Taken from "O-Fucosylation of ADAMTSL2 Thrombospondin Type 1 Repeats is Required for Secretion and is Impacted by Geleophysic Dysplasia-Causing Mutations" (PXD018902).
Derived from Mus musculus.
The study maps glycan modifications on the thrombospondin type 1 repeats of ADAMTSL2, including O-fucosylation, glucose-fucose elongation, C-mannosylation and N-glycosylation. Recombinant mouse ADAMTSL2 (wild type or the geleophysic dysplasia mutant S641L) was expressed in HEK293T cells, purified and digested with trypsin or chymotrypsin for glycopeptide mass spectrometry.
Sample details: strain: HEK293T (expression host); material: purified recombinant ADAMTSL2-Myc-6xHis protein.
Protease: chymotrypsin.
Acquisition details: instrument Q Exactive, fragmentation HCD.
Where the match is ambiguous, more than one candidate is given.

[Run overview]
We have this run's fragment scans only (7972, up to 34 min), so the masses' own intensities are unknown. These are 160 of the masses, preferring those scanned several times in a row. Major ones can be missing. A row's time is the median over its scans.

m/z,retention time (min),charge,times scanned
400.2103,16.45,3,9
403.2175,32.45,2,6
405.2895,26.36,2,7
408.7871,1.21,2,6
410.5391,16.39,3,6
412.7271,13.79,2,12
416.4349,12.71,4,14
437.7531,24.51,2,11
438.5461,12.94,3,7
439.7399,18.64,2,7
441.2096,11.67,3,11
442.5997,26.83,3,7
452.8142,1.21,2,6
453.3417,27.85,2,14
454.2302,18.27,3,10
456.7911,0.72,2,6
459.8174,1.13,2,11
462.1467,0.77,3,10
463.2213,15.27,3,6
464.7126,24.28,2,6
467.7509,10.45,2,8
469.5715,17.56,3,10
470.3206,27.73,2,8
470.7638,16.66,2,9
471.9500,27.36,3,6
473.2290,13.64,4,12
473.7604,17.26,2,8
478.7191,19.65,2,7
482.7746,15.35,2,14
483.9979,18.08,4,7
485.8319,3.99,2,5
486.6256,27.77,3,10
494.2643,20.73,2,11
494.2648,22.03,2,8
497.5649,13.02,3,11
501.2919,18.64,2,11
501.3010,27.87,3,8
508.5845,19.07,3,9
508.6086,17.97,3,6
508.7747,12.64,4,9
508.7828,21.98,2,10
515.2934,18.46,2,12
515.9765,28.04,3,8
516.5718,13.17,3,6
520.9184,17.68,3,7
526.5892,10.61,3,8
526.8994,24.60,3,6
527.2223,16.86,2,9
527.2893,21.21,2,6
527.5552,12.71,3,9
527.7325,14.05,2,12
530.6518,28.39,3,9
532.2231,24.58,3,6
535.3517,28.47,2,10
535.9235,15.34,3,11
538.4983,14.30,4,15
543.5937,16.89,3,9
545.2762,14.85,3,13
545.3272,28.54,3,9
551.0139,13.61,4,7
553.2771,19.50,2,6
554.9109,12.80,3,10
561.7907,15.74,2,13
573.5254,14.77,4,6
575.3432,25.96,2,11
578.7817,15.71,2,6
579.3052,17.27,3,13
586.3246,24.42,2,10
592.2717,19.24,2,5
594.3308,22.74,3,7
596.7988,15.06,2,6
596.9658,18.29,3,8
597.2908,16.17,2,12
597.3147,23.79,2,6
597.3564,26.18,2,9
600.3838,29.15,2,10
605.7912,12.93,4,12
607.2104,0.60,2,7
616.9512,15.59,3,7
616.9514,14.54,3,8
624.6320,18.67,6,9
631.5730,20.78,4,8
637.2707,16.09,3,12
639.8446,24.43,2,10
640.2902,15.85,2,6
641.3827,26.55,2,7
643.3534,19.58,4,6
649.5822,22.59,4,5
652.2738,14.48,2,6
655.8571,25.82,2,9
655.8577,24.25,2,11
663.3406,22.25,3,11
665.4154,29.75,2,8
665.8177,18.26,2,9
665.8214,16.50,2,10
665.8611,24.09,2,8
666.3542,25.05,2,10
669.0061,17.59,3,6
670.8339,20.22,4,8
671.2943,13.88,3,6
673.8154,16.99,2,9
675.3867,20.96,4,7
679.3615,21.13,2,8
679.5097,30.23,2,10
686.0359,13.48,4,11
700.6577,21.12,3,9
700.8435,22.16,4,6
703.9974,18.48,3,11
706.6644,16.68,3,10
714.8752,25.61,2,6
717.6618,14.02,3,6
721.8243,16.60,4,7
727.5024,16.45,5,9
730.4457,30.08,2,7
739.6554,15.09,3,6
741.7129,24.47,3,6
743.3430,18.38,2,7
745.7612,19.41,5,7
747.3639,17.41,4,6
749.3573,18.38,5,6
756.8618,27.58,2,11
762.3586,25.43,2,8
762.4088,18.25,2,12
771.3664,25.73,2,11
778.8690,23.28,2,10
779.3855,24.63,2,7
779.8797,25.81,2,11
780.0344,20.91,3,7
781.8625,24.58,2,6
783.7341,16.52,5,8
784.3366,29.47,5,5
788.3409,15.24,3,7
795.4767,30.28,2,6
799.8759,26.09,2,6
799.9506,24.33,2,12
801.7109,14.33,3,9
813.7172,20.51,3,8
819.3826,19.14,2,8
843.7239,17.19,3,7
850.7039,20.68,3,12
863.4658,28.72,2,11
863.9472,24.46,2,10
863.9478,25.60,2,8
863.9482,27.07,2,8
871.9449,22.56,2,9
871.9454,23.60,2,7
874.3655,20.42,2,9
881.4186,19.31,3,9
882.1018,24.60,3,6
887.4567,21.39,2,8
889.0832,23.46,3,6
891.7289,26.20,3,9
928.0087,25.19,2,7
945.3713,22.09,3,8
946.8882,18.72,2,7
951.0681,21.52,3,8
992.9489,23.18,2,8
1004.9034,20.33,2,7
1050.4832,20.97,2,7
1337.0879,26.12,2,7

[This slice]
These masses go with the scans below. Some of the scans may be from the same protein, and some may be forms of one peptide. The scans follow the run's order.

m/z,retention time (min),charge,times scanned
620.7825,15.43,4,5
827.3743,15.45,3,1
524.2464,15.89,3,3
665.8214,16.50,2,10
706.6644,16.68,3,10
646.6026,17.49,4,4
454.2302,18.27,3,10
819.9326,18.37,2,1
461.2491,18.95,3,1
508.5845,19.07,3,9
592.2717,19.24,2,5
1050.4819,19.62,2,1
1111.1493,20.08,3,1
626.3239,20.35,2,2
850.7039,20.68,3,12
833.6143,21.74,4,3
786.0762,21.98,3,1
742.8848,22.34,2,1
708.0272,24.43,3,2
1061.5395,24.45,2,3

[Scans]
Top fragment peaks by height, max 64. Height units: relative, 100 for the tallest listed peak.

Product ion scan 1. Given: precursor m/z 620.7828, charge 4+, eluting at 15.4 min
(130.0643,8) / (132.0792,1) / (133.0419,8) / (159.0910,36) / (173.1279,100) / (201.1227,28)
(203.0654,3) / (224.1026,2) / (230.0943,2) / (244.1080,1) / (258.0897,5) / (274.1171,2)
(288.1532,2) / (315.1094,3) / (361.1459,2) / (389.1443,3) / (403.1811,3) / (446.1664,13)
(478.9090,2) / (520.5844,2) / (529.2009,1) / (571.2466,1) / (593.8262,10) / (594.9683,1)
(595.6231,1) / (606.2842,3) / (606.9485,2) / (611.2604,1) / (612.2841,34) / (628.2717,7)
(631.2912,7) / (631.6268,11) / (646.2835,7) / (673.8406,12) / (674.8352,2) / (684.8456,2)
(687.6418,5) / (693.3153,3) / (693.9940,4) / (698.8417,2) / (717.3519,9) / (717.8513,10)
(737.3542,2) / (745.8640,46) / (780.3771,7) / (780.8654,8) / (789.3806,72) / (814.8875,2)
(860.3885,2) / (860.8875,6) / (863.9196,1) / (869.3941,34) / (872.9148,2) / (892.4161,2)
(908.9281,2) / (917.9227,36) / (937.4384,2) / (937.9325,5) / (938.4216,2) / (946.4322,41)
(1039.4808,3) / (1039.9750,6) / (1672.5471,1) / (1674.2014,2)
Assignment: TVSDWGPC[Carbamidomethyl]SGSC[Carbamidomethyl]GQGRTIRHVY, 0.99
Fragment ions: y10(2+) at 593.8262 | y11(2+) at 673.8406 | y12(2+) at 717.3519 | y13(2+) at 745.8640 | y14(2+) at 789.3806 | y15(2+) at 869.3941 | y16(2+) at 917.9227 | y16(3+) at 612.2841 | y17(2+) at 946.4322 | y17(3+) at 631.2912 | y18(2+) at 1039.4808 | y18(3+) at 693.3153 | b2 at 201.1227 | b3 at 288.1532 | b4 at 403.1811 | b6 at 646.2835 | y13-NH3(2+) at 737.3542 | y14-H2O(2+) at 780.3771 | y14-NH3(2+) at 780.8654 | y15-H2O(2+) at 860.3885 | y15-NH3(2+) at 860.8875 | y16-H2O(2+) at 908.9281 | y17-H2O(2+) at 937.4384 | b5-H2O at 571.2466 | b6-H2O at 628.2717 | a2 at 173.1279 | internal-SD at 203.0654 | internal-PC[Carbamidomethyl]-CO at 230.0943 | internal-WG at 244.1080 | internal-PC[Carbamidomethyl] at 258.0897 | internal-GPC[Carbamidomethyl] at 315.1094 | internal-SDW at 389.1443 | internal-SDWG at 446.1664 | imm. C(cam) at 133.0419 | imm. W at 159.0910 | y17(3+)+i at 631.6268 | y12(2+)+i at 717.8513 | y18(2+)+i at 1039.9750

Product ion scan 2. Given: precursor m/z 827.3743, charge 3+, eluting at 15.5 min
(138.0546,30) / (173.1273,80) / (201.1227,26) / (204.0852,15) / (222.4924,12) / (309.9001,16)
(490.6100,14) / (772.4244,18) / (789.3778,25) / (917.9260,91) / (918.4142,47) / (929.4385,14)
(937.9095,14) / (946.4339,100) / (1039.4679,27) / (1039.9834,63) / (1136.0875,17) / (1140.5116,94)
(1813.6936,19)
The same neutral mass as scan 1, in a different charge state and at about the same time. Recurring here: that scan's b2, y14(2+), y16(2+), y17(2+) and y18(2+).
Assignment: TVSDWGPC[Carbamidomethyl]SGSC[Carbamidomethyl]GQGRTIRHVY, 0.60
Fragment ions: y14(2+) at 789.3778 | y16(2+) at 917.9260 | y17(2+) at 946.4339 | y18(2+) at 1039.4679 | y20(2+) at 1140.5116 | b2 at 201.1227 | y17-NH3(2+) at 937.9095 | a2 at 173.1273

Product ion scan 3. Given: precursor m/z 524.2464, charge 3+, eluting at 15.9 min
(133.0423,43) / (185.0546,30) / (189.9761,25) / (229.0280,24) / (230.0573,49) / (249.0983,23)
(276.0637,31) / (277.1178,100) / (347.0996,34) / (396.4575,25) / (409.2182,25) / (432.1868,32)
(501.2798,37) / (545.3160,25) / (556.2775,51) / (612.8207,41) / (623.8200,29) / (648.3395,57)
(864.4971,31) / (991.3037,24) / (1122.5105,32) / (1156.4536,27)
Assignment: C[Carbamidomethyl]DALTRPEPVHEF, 0.90
Fragment ions: y3 at 432.1868 | y9(2+) at 556.2775 | y10(2+) at 612.8207 | y11(2+) at 648.3395 | b2 at 276.0637 | b3 at 347.0996 | y2-H2O at 277.1178 | a1 at 133.0423

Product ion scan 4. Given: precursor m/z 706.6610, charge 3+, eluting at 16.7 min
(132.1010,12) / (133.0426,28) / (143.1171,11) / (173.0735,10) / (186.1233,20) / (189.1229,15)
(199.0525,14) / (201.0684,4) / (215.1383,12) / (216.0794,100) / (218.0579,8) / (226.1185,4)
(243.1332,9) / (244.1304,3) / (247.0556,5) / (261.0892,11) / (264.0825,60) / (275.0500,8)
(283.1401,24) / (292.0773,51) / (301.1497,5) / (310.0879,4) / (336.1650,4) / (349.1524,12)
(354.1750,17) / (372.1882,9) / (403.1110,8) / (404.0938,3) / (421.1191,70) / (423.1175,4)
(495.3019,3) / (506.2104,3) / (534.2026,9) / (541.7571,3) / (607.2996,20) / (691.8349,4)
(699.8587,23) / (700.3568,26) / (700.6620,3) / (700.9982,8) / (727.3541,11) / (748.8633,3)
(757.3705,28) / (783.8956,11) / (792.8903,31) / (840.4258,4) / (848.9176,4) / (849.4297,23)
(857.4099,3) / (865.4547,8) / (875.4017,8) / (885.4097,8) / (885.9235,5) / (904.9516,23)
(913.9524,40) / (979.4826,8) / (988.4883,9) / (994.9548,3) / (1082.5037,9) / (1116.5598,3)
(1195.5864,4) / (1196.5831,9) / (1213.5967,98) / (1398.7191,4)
Assignment: C[Carbamidomethyl]MELAN[Deamidated]GKPQIRSGPEC[Carbamidomethyl]GL, 0.99
Fragment ions: y1 at 132.1010 | y2 at 189.1229 | y3 at 349.1524 | y8 at 875.4017 | y9 at 988.4883 | y11 at 1213.5967 | y11(2+) at 607.2996 | y13 at 1398.7191 | y13(2+) at 699.8587 | y14(2+) at 757.3705 | y15(2+) at 792.8903 | y16(2+) at 849.4297 | y17(2+) at 913.9524 | y18(2+) at 979.4826 | b2 at 292.0773 | b3 at 421.1191 | b4 at 534.2026 | b16(2+) at 885.4097 | y11-H2O at 1195.5864 | y14-NH3(2+) at 748.8633 | y16-H2O(2+) at 840.4258 | y17-H2O(2+) at 904.9516 | b3-H2O at 403.1110 | b12-NH3(2+) at 691.8349 | a1 at 133.0426 | a2 at 264.0825 | a4 at 506.2104 | p-H2O(3+) at 700.6620 | internal-GK at 186.1233 | internal-EL-CO at 215.1383 | internal-C[Carbamidomethyl]G at 218.0579 | internal-PQ at 226.1185 | internal-EL at 243.1332 | internal-ME at 261.0892 | internal-N[Deamidated]GK at 301.1497 | internal-AN[Deamidated]GK at 372.1882 | internal-PQIR at 495.3019 | y13(2+)+i at 700.3568

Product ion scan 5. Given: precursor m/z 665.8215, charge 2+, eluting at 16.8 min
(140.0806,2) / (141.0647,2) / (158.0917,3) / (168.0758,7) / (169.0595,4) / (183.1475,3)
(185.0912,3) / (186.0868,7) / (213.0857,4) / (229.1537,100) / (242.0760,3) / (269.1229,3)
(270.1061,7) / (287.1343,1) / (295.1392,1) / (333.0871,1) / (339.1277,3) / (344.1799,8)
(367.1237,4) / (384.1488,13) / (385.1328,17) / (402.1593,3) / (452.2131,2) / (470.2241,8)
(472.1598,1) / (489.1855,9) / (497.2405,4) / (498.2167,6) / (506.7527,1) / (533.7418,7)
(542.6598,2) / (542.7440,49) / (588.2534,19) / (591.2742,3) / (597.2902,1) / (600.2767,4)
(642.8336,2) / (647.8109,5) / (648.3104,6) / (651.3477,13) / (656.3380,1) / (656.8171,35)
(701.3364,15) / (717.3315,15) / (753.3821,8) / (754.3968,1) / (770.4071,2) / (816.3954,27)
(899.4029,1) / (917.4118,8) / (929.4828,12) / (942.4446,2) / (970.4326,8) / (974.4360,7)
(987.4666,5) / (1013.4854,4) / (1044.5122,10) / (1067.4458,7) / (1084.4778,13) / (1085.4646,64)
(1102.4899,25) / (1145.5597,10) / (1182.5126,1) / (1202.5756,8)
Assignment: QGTDIVRGC[Carbamidomethyl]DPL, 0.99
Fragment ions: y2 at 229.1537 | y3 at 344.1799 | y6 at 717.3315 | y7 at 816.3954 | y8 at 929.4828 | y9 at 1044.5122 | y10 at 1145.5597 | y11 at 1202.5756 | b2 at 186.0868 | b3 at 287.1343 | b4 at 402.1593 | b7 at 770.4071 | b9 at 987.4666 | b10 at 1102.4899 | b11(2+) at 600.2767 | b2-H2O at 168.0758 | b2-NH3 at 169.0595 | b3-H2O at 269.1229 | b3-NH3 at 270.1061 | b4-H2O at 384.1488 | b4-NH3 at 385.1328 | b5-H2O at 497.2405 | b5-NH3 at 498.2167 | b6-NH3 at 597.2902 | b7-NH3 at 753.3821 | b9-NH3 at 970.4326 | b10-H2O at 1084.4778 | b10-NH3 at 1085.4646 | b10-H2O(2+) at 542.7440 | b11-NH3 at 1182.5126 | b11-H2O(2+) at 591.2742 | a2 at 158.0917 | p-H2O(2+) at 656.8171 | internal-DP-CO at 185.0912 | internal-DP at 213.0857 | internal-GC[Carbamidomethyl]D at 333.0871 | internal-RGC[Carbamidomethyl]D at 489.1855

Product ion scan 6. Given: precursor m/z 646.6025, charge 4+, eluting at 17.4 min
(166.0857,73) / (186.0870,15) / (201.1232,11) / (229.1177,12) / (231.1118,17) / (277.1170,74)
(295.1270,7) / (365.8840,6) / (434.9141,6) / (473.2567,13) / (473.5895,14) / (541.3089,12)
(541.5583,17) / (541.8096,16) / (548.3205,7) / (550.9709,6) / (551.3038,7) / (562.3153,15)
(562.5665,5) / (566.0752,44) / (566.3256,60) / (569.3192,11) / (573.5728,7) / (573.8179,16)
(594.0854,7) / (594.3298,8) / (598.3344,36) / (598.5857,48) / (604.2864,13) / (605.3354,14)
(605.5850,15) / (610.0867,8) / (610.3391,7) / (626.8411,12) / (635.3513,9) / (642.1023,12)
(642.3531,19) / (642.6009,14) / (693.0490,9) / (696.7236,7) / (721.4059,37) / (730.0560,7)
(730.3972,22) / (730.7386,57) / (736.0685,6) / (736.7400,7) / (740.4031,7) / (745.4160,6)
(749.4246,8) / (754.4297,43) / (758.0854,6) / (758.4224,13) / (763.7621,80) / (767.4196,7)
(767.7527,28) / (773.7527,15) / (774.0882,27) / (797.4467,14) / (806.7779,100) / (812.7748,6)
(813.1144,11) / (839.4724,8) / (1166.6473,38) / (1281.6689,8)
Assignment: GQVERAVVIVDDRGRPSGKGIVEF, 0.99
Fragment ions: y1 at 166.0857 | y2 at 295.1270 | y7 at 749.4246 | y11(2+) at 573.8179 | y12(3+) at 434.9141 | y13(3+) at 473.2567 | b2 at 186.0870 | b7 at 740.4031 | b8 at 839.4724 | b11 at 1166.6473 | b12 at 1281.6689 | b15(3+) at 550.9709 | b20(3+) at 693.0490 | b21(3+) at 730.7386 | b22(3+) at 763.7621 | b23(3+) at 806.7779 | y2-H2O at 277.1170 | p-H2O(4+) at 642.1023 | p-NH3(4+) at 642.3531 | internal-VE-CO at 201.1232 | internal-VE at 229.1177 | y13(3+)+i at 473.5895 | b15(3+)+i at 551.3038 | p-NH3(4+)+i at 642.6009

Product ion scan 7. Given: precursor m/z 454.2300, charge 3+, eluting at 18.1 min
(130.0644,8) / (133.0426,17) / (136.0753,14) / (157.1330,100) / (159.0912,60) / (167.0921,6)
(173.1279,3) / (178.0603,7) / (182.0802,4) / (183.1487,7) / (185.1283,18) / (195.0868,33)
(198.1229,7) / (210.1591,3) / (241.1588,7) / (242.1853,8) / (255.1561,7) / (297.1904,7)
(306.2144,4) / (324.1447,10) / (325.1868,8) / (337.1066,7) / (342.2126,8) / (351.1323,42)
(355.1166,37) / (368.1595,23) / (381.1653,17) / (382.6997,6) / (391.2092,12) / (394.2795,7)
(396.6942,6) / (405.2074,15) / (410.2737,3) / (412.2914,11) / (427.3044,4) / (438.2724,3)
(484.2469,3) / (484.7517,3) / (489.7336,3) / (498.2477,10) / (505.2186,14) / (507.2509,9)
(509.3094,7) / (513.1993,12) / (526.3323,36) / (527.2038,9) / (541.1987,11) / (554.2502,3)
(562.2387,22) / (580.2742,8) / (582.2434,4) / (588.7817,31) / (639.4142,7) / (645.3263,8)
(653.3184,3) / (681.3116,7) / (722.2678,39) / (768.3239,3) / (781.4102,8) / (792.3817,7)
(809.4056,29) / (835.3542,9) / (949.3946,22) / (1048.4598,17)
Assignment: AIKVNLC[Carbamidomethyl]GHWY, 0.99
Fragment ions: y1 at 182.0802 | y2 at 368.1595 | y3 at 505.2186 | y4 at 562.2387 | y5 at 722.2678 | y6 at 835.3542 | y7 at 949.3946 | y8 at 1048.4598 | y9(2+) at 588.7817 | y10(2+) at 645.3263 | b2 at 185.1283 | b4 at 412.2914 | b5 at 526.3323 | b6 at 639.4142 | y9-NH3(2+) at 580.2742 | b4-H2O at 394.2795 | b5-NH3 at 509.3094 | b5-NH3(2+) at 255.1561 | a2 at 157.1330 | internal-GH-CO at 167.0921 | internal-GH at 195.0868 | internal-IK at 242.1853 | internal-HW at 324.1447 | internal-KVN at 342.2126 | internal-C[Carbamidomethyl]GH at 355.1166 | internal-GHW at 381.1653 | internal-C[Carbamidomethyl]GHW at 541.1987 | imm. C(cam) at 133.0426 | imm. Y at 136.0753 | imm. W at 159.0912

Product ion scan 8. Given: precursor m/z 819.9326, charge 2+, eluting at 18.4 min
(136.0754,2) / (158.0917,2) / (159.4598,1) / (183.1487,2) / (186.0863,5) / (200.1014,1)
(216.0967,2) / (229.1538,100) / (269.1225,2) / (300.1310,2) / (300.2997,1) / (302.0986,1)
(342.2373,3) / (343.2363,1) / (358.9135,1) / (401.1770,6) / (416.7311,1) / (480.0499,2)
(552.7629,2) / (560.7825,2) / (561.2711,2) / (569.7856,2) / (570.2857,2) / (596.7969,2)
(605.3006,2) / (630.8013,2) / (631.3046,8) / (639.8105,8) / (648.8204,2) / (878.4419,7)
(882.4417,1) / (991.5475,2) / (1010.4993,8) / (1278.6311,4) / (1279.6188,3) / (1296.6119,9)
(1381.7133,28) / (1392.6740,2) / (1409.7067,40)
Assignment: GKTHPMC[Carbamidomethyl]NLVASLPL selected as M+1, 0.65
Fragment ions: y2 at 229.1538 | y3 at 342.2373 | b10(2+) at 569.7856 | b11(2+) at 605.3006 | b12 at 1296.6119 | b12(2+) at 648.8204 | b13 at 1409.7067 | b10-H2O(2+) at 560.7825 | b10-NH3(2+) at 561.2711 | b12-H2O at 1278.6311 | b12-H2O(2+) at 639.8105 | b13-NH3 at 1392.6740 | a13 at 1381.7133 | b10(2+)+i at 570.2857

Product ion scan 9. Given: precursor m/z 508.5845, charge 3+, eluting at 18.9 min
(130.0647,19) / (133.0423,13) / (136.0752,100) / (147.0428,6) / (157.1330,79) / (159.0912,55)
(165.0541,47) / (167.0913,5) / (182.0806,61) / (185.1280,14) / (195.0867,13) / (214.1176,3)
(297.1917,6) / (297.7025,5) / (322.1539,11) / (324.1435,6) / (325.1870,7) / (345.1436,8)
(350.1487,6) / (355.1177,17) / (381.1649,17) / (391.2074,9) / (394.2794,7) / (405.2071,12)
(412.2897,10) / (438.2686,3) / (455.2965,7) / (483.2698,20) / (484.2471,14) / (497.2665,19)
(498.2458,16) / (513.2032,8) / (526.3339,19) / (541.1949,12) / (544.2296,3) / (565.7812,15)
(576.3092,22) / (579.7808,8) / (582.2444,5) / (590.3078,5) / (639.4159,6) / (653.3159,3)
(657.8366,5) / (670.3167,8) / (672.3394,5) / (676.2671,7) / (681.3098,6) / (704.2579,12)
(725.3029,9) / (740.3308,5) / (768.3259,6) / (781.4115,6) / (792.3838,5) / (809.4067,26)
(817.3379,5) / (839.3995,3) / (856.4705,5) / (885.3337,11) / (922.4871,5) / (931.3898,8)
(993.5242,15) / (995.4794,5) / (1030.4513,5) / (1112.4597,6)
Compared with scan 7, this peptide measures about 163.06 Da heavier. The peaks in common include scan 7's b2, b4, b5, b6 and y1. Moved by the same mass, divided by the ion's charge: that scan's y4 to 725.3029 (y5 here), y5 to 885.3337 (y6 here), y7 to 1112.4597 (y8 here), y9(2+) to 670.3167 (y10(2+) here).
Assignment: AIKVNLC[Carbamidomethyl]GHWYY, 0.99
Fragment ions: y1 at 182.0806 | y2 at 345.1436 | y5 at 725.3029 | y6 at 885.3337 | y8 at 1112.4597 | y10(2+) at 670.3167 | b2 at 185.1280 | b4 at 412.2897 | b5 at 526.3339 | b6 at 639.4159 | b8 at 856.4705 | b9 at 993.5242 | b9(2+) at 497.2665 | b10(2+) at 590.3078 | b4-H2O at 394.2794 | a2 at 157.1330 | internal-GH-CO at 167.0913 | internal-GH at 195.0867 | internal-VN at 214.1176 | internal-WY-CO at 322.1539 | internal-HW at 324.1435 | internal-WY at 350.1487 | internal-C[Carbamidomethyl]GH at 355.1177 | internal-GHW at 381.1649 | internal-IKVN at 455.2965 | internal-C[Carbamidomethyl]GHW at 541.1949 | internal-GHWY at 544.2296 | imm. C(cam) at 133.0423 | imm. Y at 136.0752 | imm. W at 159.0912

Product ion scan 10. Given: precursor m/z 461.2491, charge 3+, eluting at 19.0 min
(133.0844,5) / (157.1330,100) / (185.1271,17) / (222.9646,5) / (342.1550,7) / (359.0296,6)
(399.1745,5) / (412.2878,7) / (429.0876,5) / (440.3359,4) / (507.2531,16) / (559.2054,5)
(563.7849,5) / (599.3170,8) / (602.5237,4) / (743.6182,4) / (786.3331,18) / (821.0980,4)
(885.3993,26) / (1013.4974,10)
Assignment: ALAIKVNLC[Carbamidomethyl]GHW, 0.99
Fragment ions: y2 at 342.1550 | y3 at 399.1745 | y4 at 559.2054 | y6 at 786.3331 | y7 at 885.3993 | y8 at 1013.4974 | y8(2+) at 507.2531 | y9(2+) at 563.7849 | y10(2+) at 599.3170 | b2 at 185.1271 | a2 at 157.1330 | internal-AIKV at 412.2878

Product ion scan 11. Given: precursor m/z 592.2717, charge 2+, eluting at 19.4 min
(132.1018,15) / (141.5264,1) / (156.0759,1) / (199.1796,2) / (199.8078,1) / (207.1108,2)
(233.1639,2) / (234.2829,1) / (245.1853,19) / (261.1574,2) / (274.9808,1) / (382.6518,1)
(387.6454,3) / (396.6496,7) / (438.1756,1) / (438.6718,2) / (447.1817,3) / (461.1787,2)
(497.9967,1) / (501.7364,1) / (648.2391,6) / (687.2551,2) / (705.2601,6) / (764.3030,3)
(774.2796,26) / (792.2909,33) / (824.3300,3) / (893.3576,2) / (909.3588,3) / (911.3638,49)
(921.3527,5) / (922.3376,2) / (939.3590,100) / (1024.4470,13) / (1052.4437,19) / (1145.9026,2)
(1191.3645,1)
Assignment: DRC[Carbamidomethyl]SEGSFLL, 0.99
Fragment ions: y1 at 132.1018 | y2 at 245.1853 | b5 at 648.2391 | b6 at 705.2601 | b7 at 792.2909 | b7(2+) at 396.6496 | b8 at 939.3590 | b9 at 1052.4437 | b6-H2O at 687.2551 | b7-H2O at 774.2796 | b7-H2O(2+) at 387.6454 | b8-H2O at 921.3527 | b8-NH3 at 922.3376 | b8-H2O(2+) at 461.1787 | a8 at 911.3638 | a9 at 1024.4470 | internal-FL-CO at 233.1639 | internal-FL at 261.1574

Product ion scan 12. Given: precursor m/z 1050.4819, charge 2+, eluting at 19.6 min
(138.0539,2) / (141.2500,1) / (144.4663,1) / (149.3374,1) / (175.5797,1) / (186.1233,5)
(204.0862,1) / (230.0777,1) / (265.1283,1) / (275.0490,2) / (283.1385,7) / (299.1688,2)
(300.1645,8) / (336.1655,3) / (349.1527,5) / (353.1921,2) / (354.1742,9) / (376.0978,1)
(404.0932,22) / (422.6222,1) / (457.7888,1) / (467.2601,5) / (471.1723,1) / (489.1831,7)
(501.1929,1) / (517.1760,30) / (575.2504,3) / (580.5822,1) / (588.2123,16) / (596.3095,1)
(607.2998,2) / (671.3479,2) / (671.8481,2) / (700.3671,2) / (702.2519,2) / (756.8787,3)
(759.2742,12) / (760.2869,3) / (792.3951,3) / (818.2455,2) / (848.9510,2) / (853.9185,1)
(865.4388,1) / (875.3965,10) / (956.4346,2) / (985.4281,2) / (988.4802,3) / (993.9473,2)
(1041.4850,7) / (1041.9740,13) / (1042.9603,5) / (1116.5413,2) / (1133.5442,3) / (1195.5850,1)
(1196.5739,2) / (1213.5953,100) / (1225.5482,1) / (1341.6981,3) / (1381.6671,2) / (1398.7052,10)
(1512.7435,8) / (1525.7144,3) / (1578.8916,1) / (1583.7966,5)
Against scan 4, the neutral mass is about 18.01 Da lighter. The peaks in common include scan 4's y3, y8, y9, y11, y11(2+) and y13.
Assignment: C[Pyro-carbamidomethyl]MELANGKPQIRSGPEC[Carbamidomethyl]GL, 0.75
Fragment ions: y3 at 349.1527 | y5 at 575.2504 | y8 at 875.3965 | y9 at 988.4802 | y10 at 1116.5413 | y11 at 1213.5953 | y11(2+) at 607.2998 | y12 at 1341.6981 | y12(2+) at 671.3479 | y13 at 1398.7052 | y14 at 1512.7435 | y14(2+) at 756.8787 | y15 at 1583.7966 | y15(2+) at 792.3951 | y16(2+) at 848.9510 | b2 at 275.0490 | b3 at 404.0932 | b4 at 517.1760 | b5 at 588.2123 | b6 at 702.2519 | b7 at 759.2742 | b11 at 1225.5482 | b12 at 1381.6671 | b14 at 1525.7144 | b17(2+) at 956.4346 | y11-H2O at 1195.5850 | y11-NH3 at 1196.5739 | a3 at 376.0978 | a4 at 489.1831 | p-H2O(2+) at 1041.4850 | p-NH3(2+) at 1041.9740 | internal-GK at 186.1233 | internal-LAN at 299.1688 | internal-NGK at 300.1645 | y12(2+)+i at 671.8481

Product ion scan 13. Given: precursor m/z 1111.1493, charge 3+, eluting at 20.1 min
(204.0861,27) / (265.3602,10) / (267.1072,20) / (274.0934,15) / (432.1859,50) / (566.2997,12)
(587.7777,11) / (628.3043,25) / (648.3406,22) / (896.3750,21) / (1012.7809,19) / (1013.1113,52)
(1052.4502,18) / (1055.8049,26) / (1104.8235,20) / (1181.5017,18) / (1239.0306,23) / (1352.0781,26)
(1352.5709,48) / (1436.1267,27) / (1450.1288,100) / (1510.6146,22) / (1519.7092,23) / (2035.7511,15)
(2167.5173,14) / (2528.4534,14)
Assignment: AMC[Carbamidomethyl]VRYDGVEVDDSYC[Carbamidomethyl]DALTRPEPVHEF selected as M+1, 0.90
Fragment ions: y3 at 432.1859 | y5 at 628.3043 | y11(2+) at 648.3406 | b7 at 896.3750 | b9 at 1052.4502 | b10 at 1181.5017 | b13 at 1510.6146 | b17 at 2035.7511 | b21(2+) at 1239.0306 | b23(2+) at 1352.0781 | b25(2+) at 1450.1288 | p-H2O(3+) at 1104.8235 | internal-HE at 267.1072 | b23(2+)+i at 1352.5709

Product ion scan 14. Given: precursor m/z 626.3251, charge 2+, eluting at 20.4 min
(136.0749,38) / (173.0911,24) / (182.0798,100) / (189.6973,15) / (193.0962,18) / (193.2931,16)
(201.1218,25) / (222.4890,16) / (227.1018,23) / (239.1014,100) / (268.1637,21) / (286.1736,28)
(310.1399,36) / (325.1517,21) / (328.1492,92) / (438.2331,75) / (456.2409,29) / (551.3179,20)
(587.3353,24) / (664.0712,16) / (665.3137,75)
Assignment: TAISTIPETVGY, 0.90
Fragment ions: y1 at 182.0798 | y2 at 239.1014 | y6 at 665.3137 | b2 at 173.0911 | b3 at 286.1736 | b6 at 587.3353 | b3-H2O at 268.1637 | b5-H2O at 456.2409 | internal-IS at 201.1218 | internal-PE at 227.1018 | internal-PET-H2O at 310.1399 | internal-PET at 328.1492 | imm. Y at 136.0749

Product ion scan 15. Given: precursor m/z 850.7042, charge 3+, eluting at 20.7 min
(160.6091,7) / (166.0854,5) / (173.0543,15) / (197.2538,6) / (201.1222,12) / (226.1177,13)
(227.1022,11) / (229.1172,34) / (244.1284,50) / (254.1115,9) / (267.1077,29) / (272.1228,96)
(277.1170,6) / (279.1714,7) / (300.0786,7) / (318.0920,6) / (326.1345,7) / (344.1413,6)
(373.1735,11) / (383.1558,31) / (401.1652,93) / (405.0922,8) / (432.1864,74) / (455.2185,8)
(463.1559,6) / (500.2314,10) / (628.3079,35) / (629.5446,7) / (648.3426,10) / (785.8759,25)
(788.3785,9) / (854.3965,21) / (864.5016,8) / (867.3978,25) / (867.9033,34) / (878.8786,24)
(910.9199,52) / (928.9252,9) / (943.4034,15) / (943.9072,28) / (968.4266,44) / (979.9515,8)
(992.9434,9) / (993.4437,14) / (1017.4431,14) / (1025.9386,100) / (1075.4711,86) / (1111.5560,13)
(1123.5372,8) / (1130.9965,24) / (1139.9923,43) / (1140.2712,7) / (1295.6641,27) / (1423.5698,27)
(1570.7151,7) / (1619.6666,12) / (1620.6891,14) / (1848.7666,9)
Assignment: DGVEVDDSYC[Carbamidomethyl]DALTRPEPVHEF, 0.99
Fragment ions: y1 at 166.0854 | y3 at 432.1864 | y5 at 628.3079 | y7 at 854.3965 | y9 at 1111.5560 | y11 at 1295.6641 | y11(2+) at 648.3426 | y13 at 1570.7151 | y13(2+) at 785.8759 | y14(2+) at 867.3978 | y15(2+) at 910.9199 | y16(2+) at 968.4266 | y17(2+) at 1025.9386 | y18(2+) at 1075.4711 | y19(2+) at 1139.9923 | b2 at 173.0543 | b3 at 272.1228 | b4 at 401.1652 | b5 at 500.2314 | y2-H2O at 277.1170 | y17-NH3(2+) at 1017.4431 | y19-H2O(2+) at 1130.9965 | b3-H2O at 254.1115 | b4-H2O at 383.1558 | a3 at 244.1284 | internal-VE-CO at 201.1222 | internal-PE at 227.1022 | internal-VE at 229.1172 | internal-HE at 267.1077 | internal-DDS-H2O at 300.0786 | internal-DDS at 318.0920 | internal-EVD-H2O at 326.1345 | internal-EVD at 344.1413 | y14(2+)+i at 867.9033

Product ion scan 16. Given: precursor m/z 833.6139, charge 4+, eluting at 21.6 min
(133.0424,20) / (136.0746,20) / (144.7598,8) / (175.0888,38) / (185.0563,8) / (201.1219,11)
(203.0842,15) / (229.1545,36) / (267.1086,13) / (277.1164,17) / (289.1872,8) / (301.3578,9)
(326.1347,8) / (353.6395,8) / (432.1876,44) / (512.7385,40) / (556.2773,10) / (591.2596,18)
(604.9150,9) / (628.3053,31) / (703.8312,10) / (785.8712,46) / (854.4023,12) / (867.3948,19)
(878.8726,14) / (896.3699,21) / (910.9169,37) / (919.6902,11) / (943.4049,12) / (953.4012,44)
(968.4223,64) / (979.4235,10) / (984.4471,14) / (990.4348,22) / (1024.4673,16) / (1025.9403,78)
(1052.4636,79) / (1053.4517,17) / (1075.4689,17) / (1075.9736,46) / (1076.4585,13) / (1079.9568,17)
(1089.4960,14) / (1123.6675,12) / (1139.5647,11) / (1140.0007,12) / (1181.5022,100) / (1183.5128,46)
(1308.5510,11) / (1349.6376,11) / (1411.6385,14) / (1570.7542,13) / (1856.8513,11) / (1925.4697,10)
Assignment: AMC[Carbamidomethyl]VRYDGVEVDDSYC[Carbamidomethyl]DALTRPEPVHEF selected as M+1, 0.99
Fragment ions: y3 at 432.1876 | y5 at 628.3053 | y7 at 854.4023 | y9(2+) at 556.2773 | y13 at 1570.7542 | y13(2+) at 785.8712 | y14(2+) at 867.3948 | y15(2+) at 910.9169 | y16(2+) at 968.4223 | y17(2+) at 1025.9403 | y18(2+) at 1075.4689 | y19(2+) at 1140.0007 | b2 at 203.0842 | b7 at 896.3699 | b8 at 953.4012 | b9 at 1052.4636 | b10 at 1181.5022 | b10(2+) at 591.2596 | y2-H2O at 277.1164 | a2 at 175.0888 | a9 at 1024.4673 | internal-HE at 267.1086 | imm. C(cam) at 133.0424 | imm. Y at 136.0746 | y18(2+)+i at 1075.9736

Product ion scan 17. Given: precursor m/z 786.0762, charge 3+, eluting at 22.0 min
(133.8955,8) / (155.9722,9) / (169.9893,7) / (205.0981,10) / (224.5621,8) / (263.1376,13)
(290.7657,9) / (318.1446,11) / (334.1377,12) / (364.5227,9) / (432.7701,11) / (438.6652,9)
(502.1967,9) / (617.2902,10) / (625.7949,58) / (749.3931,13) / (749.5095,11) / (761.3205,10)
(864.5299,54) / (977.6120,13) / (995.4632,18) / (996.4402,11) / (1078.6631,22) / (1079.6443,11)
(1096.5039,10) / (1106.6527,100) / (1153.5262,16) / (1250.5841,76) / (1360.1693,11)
Assignment: VPRAILVDLEPGTMDSVRSGPF, 0.90
Fragment ions: y2 at 263.1376 | y7 at 749.3931 | y9 at 995.4632 | y10 at 1096.5039 | y11 at 1153.5262 | y12 at 1250.5841 | y12(2+) at 625.7949 | b7 at 749.5095 | b8 at 864.5299 | b8(2+) at 432.7701 | b9 at 977.6120 | b10 at 1106.6527 | y12-NH3(2+) at 617.2902 | a10 at 1078.6631 | internal-PGTMD at 502.1967

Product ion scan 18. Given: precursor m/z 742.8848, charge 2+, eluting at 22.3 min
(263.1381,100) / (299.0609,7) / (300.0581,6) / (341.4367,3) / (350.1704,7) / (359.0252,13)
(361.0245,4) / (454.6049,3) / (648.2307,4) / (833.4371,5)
Assignment: TVKVEDLTFTSPF selected as M+1, 0.60
Fragment ions: y2 at 263.1381 | y3 at 350.1704

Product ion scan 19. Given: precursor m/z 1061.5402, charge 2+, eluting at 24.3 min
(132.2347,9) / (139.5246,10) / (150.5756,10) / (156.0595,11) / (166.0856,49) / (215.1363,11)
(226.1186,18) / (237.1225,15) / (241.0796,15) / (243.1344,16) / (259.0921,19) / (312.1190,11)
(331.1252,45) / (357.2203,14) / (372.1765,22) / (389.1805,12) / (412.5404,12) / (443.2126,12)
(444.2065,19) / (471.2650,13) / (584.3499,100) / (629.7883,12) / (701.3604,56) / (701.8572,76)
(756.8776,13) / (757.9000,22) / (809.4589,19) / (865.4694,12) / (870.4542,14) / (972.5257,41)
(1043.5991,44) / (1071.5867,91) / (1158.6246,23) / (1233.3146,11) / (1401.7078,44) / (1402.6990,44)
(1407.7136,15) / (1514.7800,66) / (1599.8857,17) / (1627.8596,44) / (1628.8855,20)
Assignment: TVRNLPQYVSNELLEEAF, 0.99
Fragment ions: y1 at 166.0856 | y2 at 237.1225 | b3 at 357.2203 | b4 at 471.2650 | b5 at 584.3499 | b7 at 809.4589 | b8 at 972.5257 | b9 at 1071.5867 | b10 at 1158.6246 | b12 at 1401.7078 | b12(2+) at 701.3604 | b13 at 1514.7800 | b13(2+) at 757.9000 | b14 at 1627.8596 | b15-NH3(2+) at 870.4542 | a9 at 1043.5991 | a14 at 1599.8857 | internal-EL-CO at 215.1363 | internal-PQ at 226.1186 | internal-EE-H2O at 241.0796 | internal-EL at 243.1344 | internal-EE at 259.0921 | internal-SNE at 331.1252 | internal-LEE at 372.1765 | internal-PQY at 389.1805 | internal-LEEA at 443.2126 | internal-SNEL at 444.2065 | b12(2+)+i at 701.8572 | b12+i at 1402.6990

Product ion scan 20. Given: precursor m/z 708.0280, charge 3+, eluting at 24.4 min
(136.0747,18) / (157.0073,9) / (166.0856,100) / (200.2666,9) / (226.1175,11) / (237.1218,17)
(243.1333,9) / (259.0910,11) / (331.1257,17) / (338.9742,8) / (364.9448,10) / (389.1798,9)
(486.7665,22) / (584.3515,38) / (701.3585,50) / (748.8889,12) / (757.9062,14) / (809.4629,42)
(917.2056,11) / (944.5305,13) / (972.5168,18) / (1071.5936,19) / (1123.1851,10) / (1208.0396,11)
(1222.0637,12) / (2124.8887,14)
Same neutral mass as scan 19, at another charge and at about the same time. Shared peaks include scan 19's b5, b7, b8, b9, b12(2+), b13(2+), y1 and y2.
Assignment: TVRNLPQYVSNELLEEAF, 0.90
Fragment ions: y1 at 166.0856 | y2 at 237.1218 | b5 at 584.3515 | b7 at 809.4629 | b8 at 972.5168 | b8(2+) at 486.7665 | b9 at 1071.5936 | b12(2+) at 701.3585 | b13(2+) at 757.9062 | b13-H2O(2+) at 748.8889 | a8 at 944.5305 | internal-PQ at 226.1175 | internal-EL at 243.1333 | internal-EE at 259.0910 | internal-SNE at 331.1257 | internal-PQY at 389.1798 | imm. Y at 136.0747

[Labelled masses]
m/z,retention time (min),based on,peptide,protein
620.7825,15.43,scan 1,TVSDWGPC[Carbamidomethyl]SGSC[Carbamidomethyl]GQGRTIRHVY,Adamtsl2
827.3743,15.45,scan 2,TVSDWGPC[Carbamidomethyl]SGSC[Carbamidomethyl]GQGRTIRHVY (uncertain),"Adamtsl2, if the peptide is right"
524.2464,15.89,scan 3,C[Carbamidomethyl]DALTRPEPVHEF,Adamtsl2
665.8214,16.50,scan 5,QGTDIVRGC[Carbamidomethyl]DPL,Adamtsl2
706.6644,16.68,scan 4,C[Carbamidomethyl]MELAN[Deamidated]GKPQIRSGPEC[Carbamidomethyl]GL,Adamtsl2
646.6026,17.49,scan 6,GQVERAVVIVDDRGRPSGKGIVEF,Nono
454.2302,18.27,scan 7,AIKVNLC[Carbamidomethyl]GHWY,Adamtsl2
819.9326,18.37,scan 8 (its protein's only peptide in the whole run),GKTHPMC[Carbamidomethyl]NLVASLPL selected as M+1 (uncertain),"Ube4b, if the peptide is right (rests on one peptide)"
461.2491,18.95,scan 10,ALAIKVNLC[Carbamidomethyl]GHW,Adamtsl2
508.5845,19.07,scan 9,AIKVNLC[Carbamidomethyl]GHWYY,Adamtsl2
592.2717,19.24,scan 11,DRC[Carbamidomethyl]SEGSFLL,Nono
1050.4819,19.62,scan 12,C[Pyro-carbamidomethyl]MELANGKPQIRSGPEC[Carbamidomethyl]GL (uncertain),"Adamtsl2, if the peptide is right"
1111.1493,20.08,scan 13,AMC[Carbamidomethyl]VRYDGVEVDDSYC[Carbamidomethyl]DALTRPEPVHEF selected as M+1,Adamtsl2
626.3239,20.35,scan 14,TAISTIPETVGY,-
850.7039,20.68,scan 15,DGVEVDDSYC[Carbamidomethyl]DALTRPEPVHEF,Adamtsl2
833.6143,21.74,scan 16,AMC[Carbamidomethyl]VRYDGVEVDDSYC[Carbamidomethyl]DALTRPEPVHEF selected as M+1,Adamtsl2
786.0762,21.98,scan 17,VPRAILVDLEPGTMDSVRSGPF,Tubb5 (or a close relative)
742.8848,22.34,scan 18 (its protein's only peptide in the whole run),TVKVEDLTFTSPF selected as M+1 (uncertain),"Prmt1, if the peptide is right (rests on one peptide)"
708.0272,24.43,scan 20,TVRNLPQYVSNELLEEAF,Nono
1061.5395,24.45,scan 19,TVRNLPQYVSNELLEEAF,Nono

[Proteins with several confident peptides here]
- Scans 1, 3, 4, 5, 7, 9, 10, 13, 15 and 16: 9 peptides of ADAMTS-like protein 2 (Adamtsl2, Q7TSK7). These scans cover residues 595-622, 748-769, 827-845, 888-899 and 931-944 of its 957 residues. Scans 2 and 12 may belong here too.
- Scans 6, 11, 19 and 20: 3 peptides of Non-POU domain-containing octamer-binding protein (Nono, Q99K48). These scans cover residues 153-170, 174-197 and 208-217 of its 473 residues.